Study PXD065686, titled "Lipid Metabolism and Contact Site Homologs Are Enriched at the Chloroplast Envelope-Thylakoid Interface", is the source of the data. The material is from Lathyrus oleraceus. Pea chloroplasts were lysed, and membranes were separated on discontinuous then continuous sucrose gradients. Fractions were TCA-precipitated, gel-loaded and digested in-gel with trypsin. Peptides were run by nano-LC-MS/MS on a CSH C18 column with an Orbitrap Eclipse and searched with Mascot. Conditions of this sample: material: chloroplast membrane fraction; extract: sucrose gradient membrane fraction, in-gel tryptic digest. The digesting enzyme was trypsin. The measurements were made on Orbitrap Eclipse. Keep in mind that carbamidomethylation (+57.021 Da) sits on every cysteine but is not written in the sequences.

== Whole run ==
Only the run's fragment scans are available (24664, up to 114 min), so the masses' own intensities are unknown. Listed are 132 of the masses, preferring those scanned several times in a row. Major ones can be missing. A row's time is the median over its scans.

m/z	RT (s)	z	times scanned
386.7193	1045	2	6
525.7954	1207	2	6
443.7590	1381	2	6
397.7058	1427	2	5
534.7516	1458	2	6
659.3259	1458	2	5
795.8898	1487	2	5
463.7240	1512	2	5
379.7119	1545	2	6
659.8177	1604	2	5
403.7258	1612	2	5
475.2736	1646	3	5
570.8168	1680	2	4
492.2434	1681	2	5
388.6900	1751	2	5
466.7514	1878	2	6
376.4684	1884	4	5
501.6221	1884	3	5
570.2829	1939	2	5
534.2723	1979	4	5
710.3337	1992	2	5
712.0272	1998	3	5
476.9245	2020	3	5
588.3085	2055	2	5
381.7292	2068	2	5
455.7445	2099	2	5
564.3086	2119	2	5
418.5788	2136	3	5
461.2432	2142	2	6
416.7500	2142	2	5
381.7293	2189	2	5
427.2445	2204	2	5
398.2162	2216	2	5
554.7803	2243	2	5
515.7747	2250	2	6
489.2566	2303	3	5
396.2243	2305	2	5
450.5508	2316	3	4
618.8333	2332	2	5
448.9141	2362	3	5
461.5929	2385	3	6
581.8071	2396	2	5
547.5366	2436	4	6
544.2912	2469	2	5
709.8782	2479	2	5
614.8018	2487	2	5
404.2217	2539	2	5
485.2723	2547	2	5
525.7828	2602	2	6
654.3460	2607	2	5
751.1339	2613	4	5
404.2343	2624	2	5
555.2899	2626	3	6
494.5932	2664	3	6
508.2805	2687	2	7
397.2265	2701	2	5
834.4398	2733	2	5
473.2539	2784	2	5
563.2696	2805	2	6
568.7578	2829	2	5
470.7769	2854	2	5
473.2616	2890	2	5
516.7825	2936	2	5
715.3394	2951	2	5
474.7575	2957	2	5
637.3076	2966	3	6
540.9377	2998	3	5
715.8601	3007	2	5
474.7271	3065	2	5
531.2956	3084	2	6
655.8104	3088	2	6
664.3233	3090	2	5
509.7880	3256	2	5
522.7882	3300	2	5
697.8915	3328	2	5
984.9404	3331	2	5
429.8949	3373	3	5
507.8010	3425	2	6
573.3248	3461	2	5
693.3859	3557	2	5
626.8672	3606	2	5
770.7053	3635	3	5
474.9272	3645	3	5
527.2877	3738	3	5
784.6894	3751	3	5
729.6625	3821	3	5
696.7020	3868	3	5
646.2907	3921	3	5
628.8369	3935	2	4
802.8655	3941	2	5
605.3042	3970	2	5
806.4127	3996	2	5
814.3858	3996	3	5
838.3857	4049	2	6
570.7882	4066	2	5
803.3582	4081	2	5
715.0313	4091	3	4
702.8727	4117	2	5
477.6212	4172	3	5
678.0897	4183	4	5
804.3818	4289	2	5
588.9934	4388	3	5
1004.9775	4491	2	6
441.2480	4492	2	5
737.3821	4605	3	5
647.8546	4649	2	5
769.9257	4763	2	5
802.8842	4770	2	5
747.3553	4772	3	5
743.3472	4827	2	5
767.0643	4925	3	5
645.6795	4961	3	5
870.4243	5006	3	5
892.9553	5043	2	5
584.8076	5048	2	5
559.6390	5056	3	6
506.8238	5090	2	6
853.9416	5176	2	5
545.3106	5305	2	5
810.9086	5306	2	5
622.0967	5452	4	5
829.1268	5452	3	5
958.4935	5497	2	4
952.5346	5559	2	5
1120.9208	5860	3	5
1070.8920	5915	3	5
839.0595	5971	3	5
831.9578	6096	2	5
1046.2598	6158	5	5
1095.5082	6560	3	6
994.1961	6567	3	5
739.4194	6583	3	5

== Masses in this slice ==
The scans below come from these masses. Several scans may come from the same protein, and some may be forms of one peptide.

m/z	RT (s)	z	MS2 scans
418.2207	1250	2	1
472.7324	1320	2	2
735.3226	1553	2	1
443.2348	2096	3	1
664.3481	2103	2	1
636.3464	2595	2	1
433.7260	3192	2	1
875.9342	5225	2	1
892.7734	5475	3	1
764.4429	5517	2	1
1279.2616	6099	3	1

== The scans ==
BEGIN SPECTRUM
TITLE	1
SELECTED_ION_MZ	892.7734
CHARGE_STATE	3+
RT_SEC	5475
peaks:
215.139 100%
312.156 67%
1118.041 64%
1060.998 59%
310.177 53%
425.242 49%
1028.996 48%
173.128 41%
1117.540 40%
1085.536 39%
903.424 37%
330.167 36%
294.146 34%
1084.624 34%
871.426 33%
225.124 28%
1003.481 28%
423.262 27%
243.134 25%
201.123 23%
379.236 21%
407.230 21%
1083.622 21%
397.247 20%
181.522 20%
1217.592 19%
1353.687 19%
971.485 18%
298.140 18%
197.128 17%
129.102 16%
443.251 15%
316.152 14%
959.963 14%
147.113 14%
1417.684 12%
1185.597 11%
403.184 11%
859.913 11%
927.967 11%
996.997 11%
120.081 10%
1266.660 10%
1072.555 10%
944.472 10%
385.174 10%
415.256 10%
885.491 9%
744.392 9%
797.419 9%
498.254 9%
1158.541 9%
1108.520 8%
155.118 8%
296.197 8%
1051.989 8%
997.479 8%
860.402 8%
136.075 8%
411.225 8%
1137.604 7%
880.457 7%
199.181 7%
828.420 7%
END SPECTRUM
Fragment assignments: 147.113 y1 +K, 310.177 y2 +Y, 423.262 y3 +I, 797.419 y6 +M(ox)NI, 944.472 y7 +M(ox), 1072.555 y8 +K, 1417.684 y11 +SEE, 859.913 y14^2+ +SDV, 903.424 y15^2+ +S, 959.963 y16^2+ +I, 1003.481 y17^2+ +S, 1060.998 y18^2+ +D, 1117.540 y19^2+ +I, 1217.592 y21^2+ +SI, 243.134 b2 +EL, 330.167 b3 +S, 443.251 b4 +I, 129.102 y1-H2O, 880.457 y7-CH4SO, 1137.604 y9-CH4SO, 871.426 y15-CH4SO^2+, 927.967 y16-CH4SO^2+, 971.485 y17-CH4SO^2+, 1028.996 y18-CH4SO^2+, 1051.989 y18-H2O^2+, 1085.536 y19-CH4SO^2+, 1108.520 y19-H2O^2+, 1185.597 y21-CH4SO^2+, 225.124 b2-H2O, 312.156 b3-H2O, 425.242 b4-H2O, 215.139 a2, 415.256 a4, 173.128 internal-LS-CO, 201.123 internal-LS, 298.140 internal-IDS-H2O, 316.152 internal-IDS, 403.184 internal-DSIS, 136.075 imm. Y, 1118.041 y19^2+ M+1
Best candidate: ELSIIDSISSDVSEEKM(ox)M(ox)NIIYK
Est. probability: 0.99

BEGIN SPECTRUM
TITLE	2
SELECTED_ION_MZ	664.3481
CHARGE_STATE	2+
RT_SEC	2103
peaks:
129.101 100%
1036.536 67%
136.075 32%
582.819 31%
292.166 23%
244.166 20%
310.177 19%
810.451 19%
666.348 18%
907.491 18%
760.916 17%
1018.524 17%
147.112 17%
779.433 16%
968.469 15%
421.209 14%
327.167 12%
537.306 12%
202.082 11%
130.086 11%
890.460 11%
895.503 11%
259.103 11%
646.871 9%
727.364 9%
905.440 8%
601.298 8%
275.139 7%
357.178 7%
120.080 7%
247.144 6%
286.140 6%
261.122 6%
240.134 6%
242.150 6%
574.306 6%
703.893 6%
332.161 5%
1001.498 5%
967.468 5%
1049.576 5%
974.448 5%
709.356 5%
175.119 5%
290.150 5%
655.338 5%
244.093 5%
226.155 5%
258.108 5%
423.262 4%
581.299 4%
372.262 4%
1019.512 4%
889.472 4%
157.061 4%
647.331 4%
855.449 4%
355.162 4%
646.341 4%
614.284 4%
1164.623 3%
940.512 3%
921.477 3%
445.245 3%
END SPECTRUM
Fragment assignments: 147.112 y1 +K, 310.177 y2 +Y, 423.262 y3 +L, 537.306 y4 +N, 666.348 y5 +E, 779.433 y6 +I, 907.491 y7 +Q, 1036.536 y8 +E, 1164.623 y9 +K, 582.819 y9^2+, 292.166 b2 +YK, 421.209 b3 +E, 905.440 b7, 1018.524 b8 +L, 129.101 y1-H2O, 130.086 y1-NH3, 889.472 y7-H2O, 890.460 y7-NH3, 445.245 y7-H2O^2+, 1019.512 y8-NH3, 574.306 y9-NH3^2+, 275.139 b2-NH3, 1001.498 b8-NH3, 655.338 parent-H2O^2+, 242.150 internal-QI, 244.093 internal-EN, 258.108 internal-EQ, 357.178 internal-IEN, 136.075 imm. Y
Best candidate: YKEQIENLYK
Est. probability: 0.99

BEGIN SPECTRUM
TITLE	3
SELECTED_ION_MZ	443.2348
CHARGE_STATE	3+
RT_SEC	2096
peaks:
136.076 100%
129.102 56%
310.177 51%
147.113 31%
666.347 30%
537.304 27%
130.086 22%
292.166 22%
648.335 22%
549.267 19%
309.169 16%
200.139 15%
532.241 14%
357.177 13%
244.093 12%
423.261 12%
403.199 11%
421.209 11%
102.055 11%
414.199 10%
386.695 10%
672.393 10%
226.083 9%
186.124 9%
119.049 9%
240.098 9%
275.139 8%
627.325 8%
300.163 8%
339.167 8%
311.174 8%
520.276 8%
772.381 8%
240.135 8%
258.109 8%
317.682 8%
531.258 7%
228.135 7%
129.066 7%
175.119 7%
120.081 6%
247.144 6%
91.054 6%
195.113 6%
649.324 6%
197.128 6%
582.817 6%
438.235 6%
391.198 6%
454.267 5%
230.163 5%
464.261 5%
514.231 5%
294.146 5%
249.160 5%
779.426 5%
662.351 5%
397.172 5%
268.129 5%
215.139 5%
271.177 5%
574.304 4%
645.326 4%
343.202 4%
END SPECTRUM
The same neutral mass as scan 2, in a different charge state and at about the same time. The peaks in common include that scan's b3, y1, y2, y3, y4, y5, y6 and y9^2+.
Fragment assignments: 147.113 y1 +K, 310.177 y2 +Y, 423.261 y3 +L, 537.304 y4 +N, 666.347 y5 +E, 779.426 y6 +I, 582.817 y9^2+ +KEQ, 292.166 b2 +YK, 421.209 b3 +E, 549.267 b4 +Q, 275.139 b4^2+, 662.351 b5 +I, 129.102 y1-H2O, 130.086 y1-NH3, 520.276 y4-NH3, 648.335 y5-H2O, 649.324 y5-NH3, 574.304 y9-NH3^2+, 403.199 b3-H2O, 531.258 b4-H2O, 532.241 b4-NH3, 645.326 b5-NH3, 200.139 internal-NL-CO, 226.083 internal-EN-H2O, 228.135 internal-NL, 240.098 internal-EQ-H2O, 244.093 internal-EN, 258.109 internal-EQ, 339.167 internal-IEN-H2O, 357.177 internal-IEN, 391.198 internal-NLY, 102.055 imm. E, 136.076 imm. Y
Best candidate: YKEQIENLYK
Est. probability: 0.99

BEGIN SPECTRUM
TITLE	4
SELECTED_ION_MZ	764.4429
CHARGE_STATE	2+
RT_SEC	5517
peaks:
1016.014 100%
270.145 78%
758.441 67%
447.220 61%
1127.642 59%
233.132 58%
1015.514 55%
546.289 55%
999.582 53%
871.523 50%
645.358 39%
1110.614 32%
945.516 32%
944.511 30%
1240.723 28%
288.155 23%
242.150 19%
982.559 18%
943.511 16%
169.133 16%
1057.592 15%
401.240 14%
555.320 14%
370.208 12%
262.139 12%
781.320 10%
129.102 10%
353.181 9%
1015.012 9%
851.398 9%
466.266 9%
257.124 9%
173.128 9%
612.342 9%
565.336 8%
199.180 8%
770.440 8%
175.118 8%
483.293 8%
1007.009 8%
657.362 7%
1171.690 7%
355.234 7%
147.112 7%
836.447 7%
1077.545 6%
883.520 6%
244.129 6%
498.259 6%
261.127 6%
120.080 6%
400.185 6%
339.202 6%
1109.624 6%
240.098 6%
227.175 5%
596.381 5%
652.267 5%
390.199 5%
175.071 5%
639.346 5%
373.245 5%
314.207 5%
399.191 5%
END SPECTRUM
Fragment assignments: 147.112 y1 +K, 262.139 y2 +D, 390.199 y3 +Q, 447.220 y4 +G, 546.289 y5 +V, 645.358 y6 +V, 758.441 y7 +L, 871.523 y8 +I, 999.582 y9 +Q, 1127.642 y10 +Q, 1240.723 y11 +I, 175.071 b2 +SS, 288.155 b3 +I, 401.240 b4 +I, 657.362 b6 +QQ, 770.440 b7 +I, 883.520 b8 +L, 129.102 y1-H2O, 244.129 y2-H2O, 982.559 y9-NH3, 1109.624 y10-H2O, 1110.614 y10-NH3, 555.320 y10-H2O^2+, 270.145 b3-H2O, 639.346 b6-H2O, 373.245 a4, 199.180 internal-II-CO, 227.175 internal-II, 242.150 internal-IQ, 257.124 internal-QQ, 314.207 internal-SII, 355.234 internal-IIQ, 370.208 internal-IQQ, 400.185 internal-VGQD, 483.293 internal-IIQQ
Best candidate: SSIIQQILVVGQDK
Est. probability: 0.99

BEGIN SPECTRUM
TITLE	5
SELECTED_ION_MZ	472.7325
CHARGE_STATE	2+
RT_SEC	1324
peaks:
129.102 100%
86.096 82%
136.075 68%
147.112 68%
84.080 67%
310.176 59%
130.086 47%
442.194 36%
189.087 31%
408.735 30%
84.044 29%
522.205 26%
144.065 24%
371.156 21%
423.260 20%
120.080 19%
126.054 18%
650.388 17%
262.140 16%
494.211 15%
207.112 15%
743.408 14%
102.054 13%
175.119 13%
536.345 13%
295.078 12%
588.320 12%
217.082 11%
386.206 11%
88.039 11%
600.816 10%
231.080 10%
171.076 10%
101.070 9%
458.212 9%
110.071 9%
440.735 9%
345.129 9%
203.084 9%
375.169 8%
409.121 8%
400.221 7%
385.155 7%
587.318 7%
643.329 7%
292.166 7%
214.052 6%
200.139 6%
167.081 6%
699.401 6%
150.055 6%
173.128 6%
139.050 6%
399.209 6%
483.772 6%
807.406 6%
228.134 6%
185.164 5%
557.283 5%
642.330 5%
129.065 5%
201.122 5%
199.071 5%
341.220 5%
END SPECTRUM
Relative to scan 1, the neutral mass is about 1731.85 Da lighter. Recurring here: that scan's y1, y2 and y3.
Fragment assignments: 147.112 y1 +K, 310.176 y2 +Y, 423.260 y3 +I, 536.345 y4 +I, 650.388 y5 +N, 295.078 b2 +M(ox)M(ox), 409.121 b3 +N, 522.205 b4 +I, 129.102 y1-H2O, 130.086 y1-NH3, 292.166 y2-H2O, 231.080 b2-CH4SO, 494.211 a4, 440.735 parent-CH4SO^2+, 341.220 internal-NII, 375.169 internal-M(ox)NI, 84.080 imm. K-NH3, 86.096 imm. L/I, 136.075 imm. Y
Best candidate: M(ox)M(ox)NIIYK
Est. probability: 0.99

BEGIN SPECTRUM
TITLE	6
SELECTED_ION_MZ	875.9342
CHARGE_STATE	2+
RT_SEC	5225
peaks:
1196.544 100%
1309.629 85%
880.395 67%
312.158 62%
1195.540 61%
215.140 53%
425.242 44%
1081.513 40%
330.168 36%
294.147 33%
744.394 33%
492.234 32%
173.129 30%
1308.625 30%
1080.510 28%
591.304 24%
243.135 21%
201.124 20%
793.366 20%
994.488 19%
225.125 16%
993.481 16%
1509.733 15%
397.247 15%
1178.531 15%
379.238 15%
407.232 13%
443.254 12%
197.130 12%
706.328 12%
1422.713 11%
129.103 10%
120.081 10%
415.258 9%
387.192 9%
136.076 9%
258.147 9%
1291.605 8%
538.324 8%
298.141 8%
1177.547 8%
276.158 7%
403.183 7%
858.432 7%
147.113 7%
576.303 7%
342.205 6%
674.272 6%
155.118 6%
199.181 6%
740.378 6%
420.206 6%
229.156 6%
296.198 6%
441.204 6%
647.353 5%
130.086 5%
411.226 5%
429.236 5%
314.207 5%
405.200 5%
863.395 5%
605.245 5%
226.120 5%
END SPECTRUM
Relative to scan 1, this peptide measures about 925.44 Da lighter. Shared peaks include that scan's b2, b3, b4 and y1. Moved by the same mass: scan 1's y11 to 492.234 (y4 here).
Fragment assignments: 147.113 y1 +K, 276.158 y2 +E, 405.200 y3 +E, 492.234 y4 +S, 591.304 y5 +V, 706.328 y6 +D, 793.366 y7 +S, 880.395 y8 +S, 993.481 y9 +I, 1080.510 y10 +S, 1195.540 y11 +D, 1308.625 y12 +I, 243.135 b2 +EL, 330.168 b3 +S, 443.254 b4 +I, 129.103 y1-H2O, 130.086 y1-NH3, 258.147 y2-H2O, 387.192 y3-H2O, 1291.605 y12-NH3, 225.125 b2-H2O, 312.158 b3-H2O, 425.242 b4-H2O, 538.324 b5-H2O, 740.378 b7-H2O, 215.140 a2, 415.258 a4, 173.129 internal-LS-CO, 201.124 internal-LS, 296.198 internal-LSI-H2O, 314.207 internal-LSI, 342.205 internal-IID, 403.183 internal-DSIS, 429.236 internal-SIID, 994.488 y9 M+1
Best candidate: ELSIIDSISSDVSEEK
Est. probability: 0.99

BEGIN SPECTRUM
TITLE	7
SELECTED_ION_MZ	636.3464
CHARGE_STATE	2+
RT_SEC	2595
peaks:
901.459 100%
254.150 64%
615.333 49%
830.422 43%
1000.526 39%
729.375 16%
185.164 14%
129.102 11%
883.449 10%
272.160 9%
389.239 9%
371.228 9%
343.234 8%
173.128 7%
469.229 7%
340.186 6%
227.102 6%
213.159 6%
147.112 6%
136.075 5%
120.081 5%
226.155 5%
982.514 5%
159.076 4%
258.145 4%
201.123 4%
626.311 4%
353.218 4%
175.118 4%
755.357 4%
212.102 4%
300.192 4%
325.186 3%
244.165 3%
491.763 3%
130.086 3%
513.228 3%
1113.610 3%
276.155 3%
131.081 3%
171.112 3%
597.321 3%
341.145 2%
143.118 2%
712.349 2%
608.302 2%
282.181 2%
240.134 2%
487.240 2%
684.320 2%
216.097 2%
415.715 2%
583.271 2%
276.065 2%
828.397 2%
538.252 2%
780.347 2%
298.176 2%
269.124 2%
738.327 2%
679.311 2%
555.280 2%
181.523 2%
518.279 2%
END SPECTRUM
Fragment assignments: 147.112 y1 +K, 276.155 y2 +E, 389.239 y3 +L, 518.279 y4 +E, 615.333 y5 +P, 729.375 y6 +N, 830.422 y7 +T, 415.715 y7^2+, 901.459 y8 +A, 1000.526 y9 +V, 1113.610 y10 +L, 159.076 b2 +AS, 272.160 b3 +L, 371.228 b4 +V, 883.449 b9, 129.102 y1-H2O, 130.086 y1-NH3, 258.145 y2-H2O, 597.321 y5-H2O, 712.349 y6-NH3, 982.514 y9-H2O, 491.763 y9-H2O^2+, 254.150 b3-H2O, 353.218 b4-H2O, 131.081 a2, 244.165 a3, 343.234 a4, 143.118 internal-VA-CO, 171.112 internal-VA, 173.128 internal-SL-CO, 185.164 internal-LV-CO, 201.123 internal-SL, 212.102 internal-NP, 213.159 internal-LV, 216.097 internal-TN, 227.102 internal-PE, 282.181 internal-SLV-H2O, 300.192 internal-SLV, 340.186 internal-PEL, 341.145 internal-NPE, 469.229 internal-PELE
Best candidate: ASLVATNPELEK
Est. probability: 0.99

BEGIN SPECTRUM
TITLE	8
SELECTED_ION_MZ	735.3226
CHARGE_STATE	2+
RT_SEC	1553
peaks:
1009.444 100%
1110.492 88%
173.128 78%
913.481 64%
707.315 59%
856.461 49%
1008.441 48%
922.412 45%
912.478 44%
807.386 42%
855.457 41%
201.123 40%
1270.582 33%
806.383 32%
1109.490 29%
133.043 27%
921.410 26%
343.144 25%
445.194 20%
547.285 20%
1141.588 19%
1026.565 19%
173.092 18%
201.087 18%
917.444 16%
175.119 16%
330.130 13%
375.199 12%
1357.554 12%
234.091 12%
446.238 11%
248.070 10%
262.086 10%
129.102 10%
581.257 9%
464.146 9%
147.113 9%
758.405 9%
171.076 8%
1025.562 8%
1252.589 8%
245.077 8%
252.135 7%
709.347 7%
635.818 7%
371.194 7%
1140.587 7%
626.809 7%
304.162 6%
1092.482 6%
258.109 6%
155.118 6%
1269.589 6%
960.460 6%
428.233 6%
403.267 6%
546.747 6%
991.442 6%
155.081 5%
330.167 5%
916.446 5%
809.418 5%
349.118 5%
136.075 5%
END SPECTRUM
Fragment assignments: 175.119 y1 +R, 304.162 y2 +E, 375.199 y3 +A, 446.238 y4 +A, 547.285 y5 +T, 707.315 y6 +C, 806.383 y7 +V, 921.410 y8 +D, 1008.441 y9 +S, 1109.490 y10 +T, 201.123 b2 +LS, 343.144 b3-H2O, 173.128 a2, 349.118 internal-SCT, 464.146 internal-CTSD, 133.043 imm. C(cam)
Best candidate: LSCTSDVCTAAER
Est. probability: 0.99
Likely interfering peptide: TVEDLGPPEEAGKK, charge 2, m/z 735.38; its peaks: 147.113 y1, 330.167 b3, 403.267 y4, 445.194 b4, 758.405 y7, 855.457 y8, 912.478 y9, 1025.562 y10, 1140.587 y11

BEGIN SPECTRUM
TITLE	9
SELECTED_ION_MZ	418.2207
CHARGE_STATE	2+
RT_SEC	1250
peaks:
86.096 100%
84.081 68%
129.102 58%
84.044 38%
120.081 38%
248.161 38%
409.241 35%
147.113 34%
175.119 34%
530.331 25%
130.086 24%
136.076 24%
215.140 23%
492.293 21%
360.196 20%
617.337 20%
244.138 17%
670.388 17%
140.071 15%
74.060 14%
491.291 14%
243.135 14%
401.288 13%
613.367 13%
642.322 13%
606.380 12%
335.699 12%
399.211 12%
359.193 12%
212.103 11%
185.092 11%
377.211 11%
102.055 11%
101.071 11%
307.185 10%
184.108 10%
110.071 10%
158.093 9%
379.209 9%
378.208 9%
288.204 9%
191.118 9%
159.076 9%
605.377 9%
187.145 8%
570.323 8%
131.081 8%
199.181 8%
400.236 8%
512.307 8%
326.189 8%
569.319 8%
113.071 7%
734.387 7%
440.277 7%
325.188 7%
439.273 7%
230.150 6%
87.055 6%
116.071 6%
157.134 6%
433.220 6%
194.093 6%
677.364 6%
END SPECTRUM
Fragment assignments: 175.119 y1 +R, 288.204 y2 +L, 401.288 y3 +L, 530.331 y4 +E, 677.364 y5 +M(ox), 734.387 y6 +G, 159.076 b2 +TG, 158.093 y1-NH3, 613.367 y5-CH4SO, 670.388 y6-CH4SO, 74.060 a1, 131.081 a2, 84.044 imm. E-H2O, 86.096 imm. L/I, 102.055 imm. E
Best candidate: TGM(ox)ELLR
Est. probability: 0.99

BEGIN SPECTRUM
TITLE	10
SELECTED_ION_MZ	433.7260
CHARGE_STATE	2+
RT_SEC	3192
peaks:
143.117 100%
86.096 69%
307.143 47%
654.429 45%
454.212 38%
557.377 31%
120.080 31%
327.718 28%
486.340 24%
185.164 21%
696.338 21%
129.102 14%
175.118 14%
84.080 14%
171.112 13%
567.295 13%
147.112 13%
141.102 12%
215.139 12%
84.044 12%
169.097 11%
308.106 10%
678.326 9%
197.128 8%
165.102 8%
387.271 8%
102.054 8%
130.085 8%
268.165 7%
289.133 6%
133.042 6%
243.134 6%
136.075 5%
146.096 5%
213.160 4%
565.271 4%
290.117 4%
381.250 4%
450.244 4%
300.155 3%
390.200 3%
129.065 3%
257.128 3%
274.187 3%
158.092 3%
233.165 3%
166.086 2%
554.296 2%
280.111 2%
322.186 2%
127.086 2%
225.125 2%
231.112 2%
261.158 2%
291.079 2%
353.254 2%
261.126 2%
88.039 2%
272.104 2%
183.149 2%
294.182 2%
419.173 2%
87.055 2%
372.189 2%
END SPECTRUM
Fragment assignments: 147.112 y1 +K, 307.143 y2 +C, 454.212 y3 +F, 567.295 y4 +I, 696.338 y5 +E, 171.112 b2 +GL, 300.155 b3 +E, 129.102 y1-H2O, 130.085 y1-NH3, 289.133 y2-H2O, 290.117 y2-NH3, 678.326 y5-H2O, 143.117 a2, 215.139 internal-LE-CO, 225.125 internal-LE-H2O, 233.165 internal-IF-CO, 243.134 internal-LE, 261.158 internal-IF, 280.111 internal-FC-CO, 308.106 internal-FC, 372.189 internal-EIF-H2O, 390.200 internal-EIF, 84.044 imm. E-H2O, 84.080 imm. K-NH3, 86.096 imm. L/I, 102.054 imm. E, 120.080 imm. F, 133.042 imm. C(cam)
Best candidate: GLEIFCK
Est. probability: 0.99

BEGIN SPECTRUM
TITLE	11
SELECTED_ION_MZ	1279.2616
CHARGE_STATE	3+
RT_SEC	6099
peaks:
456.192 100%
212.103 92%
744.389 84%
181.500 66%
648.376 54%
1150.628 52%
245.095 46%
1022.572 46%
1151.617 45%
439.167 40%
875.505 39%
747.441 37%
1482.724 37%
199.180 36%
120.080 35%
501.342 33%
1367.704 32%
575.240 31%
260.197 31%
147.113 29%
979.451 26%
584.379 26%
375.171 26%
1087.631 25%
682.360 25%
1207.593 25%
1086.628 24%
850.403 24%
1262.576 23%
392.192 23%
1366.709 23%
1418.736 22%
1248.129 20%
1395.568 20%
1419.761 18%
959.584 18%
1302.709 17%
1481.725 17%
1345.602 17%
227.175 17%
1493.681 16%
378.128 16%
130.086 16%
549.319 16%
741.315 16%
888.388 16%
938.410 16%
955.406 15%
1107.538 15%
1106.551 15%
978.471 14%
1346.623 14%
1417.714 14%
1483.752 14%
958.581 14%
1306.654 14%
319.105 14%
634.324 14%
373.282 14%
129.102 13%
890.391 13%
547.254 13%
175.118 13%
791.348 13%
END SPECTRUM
Fragment assignments: -
Best candidate: unknown

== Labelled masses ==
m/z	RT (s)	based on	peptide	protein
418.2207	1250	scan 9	TGM(ox)ELLR	Serine aminopeptidase S33 domain-containing protein (A0A9D4YAK5)
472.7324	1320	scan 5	M(ox)M(ox)NIIYK	Acyl-activating enzyme 16 (A0A9D4ZWQ7)
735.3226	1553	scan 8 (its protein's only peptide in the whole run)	LSCTSDVCTAAER	Endoplasmic reticulum transmembrane protein (A0A9D4YNS5) (rests on one peptide)
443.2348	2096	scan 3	YKEQIENLYK	Acyl-activating enzyme 16 (A0A9D4ZWQ7)
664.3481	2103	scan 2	YKEQIENLYK	Acyl-activating enzyme 16 (A0A9D4ZWQ7)
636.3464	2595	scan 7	ASLVATNPELEK	N6-adenosine-methyltransferase MT-A70-like (A0A9D4ZUB2)
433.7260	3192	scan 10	GLEIFCK	Serine aminopeptidase S33 domain-containing protein (A0A9D4YAK5)
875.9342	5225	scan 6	ELSIIDSISSDVSEEK	Acyl-activating enzyme 16 (A0A9D4ZWQ7)
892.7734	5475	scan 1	ELSIIDSISSDVSEEKM(ox)M(ox)NIIYK	Acyl-activating enzyme 16 (A0A9D4ZWQ7)
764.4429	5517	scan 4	SSIIQQILVVGQDK	Acyl-activating enzyme 16 (A0A9D4ZWQ7)
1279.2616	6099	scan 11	unknown	-

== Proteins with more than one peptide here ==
- Scans 1, 2, 3, 4, 5 and 6: 5 peptides of Acyl-activating enzyme 16 (KIW84_071919, A0A9D4ZWQ7). These scans cover residues 600-613, 633-655 and 700-709 of its 709 residues.
- Scans 9 and 10: 2 peptides of Serine aminopeptidase S33 domain-containing protein (KIW84_022485, A0A9D4YAK5). These scans cover residues 112-118 and 302-308 of its 391 residues.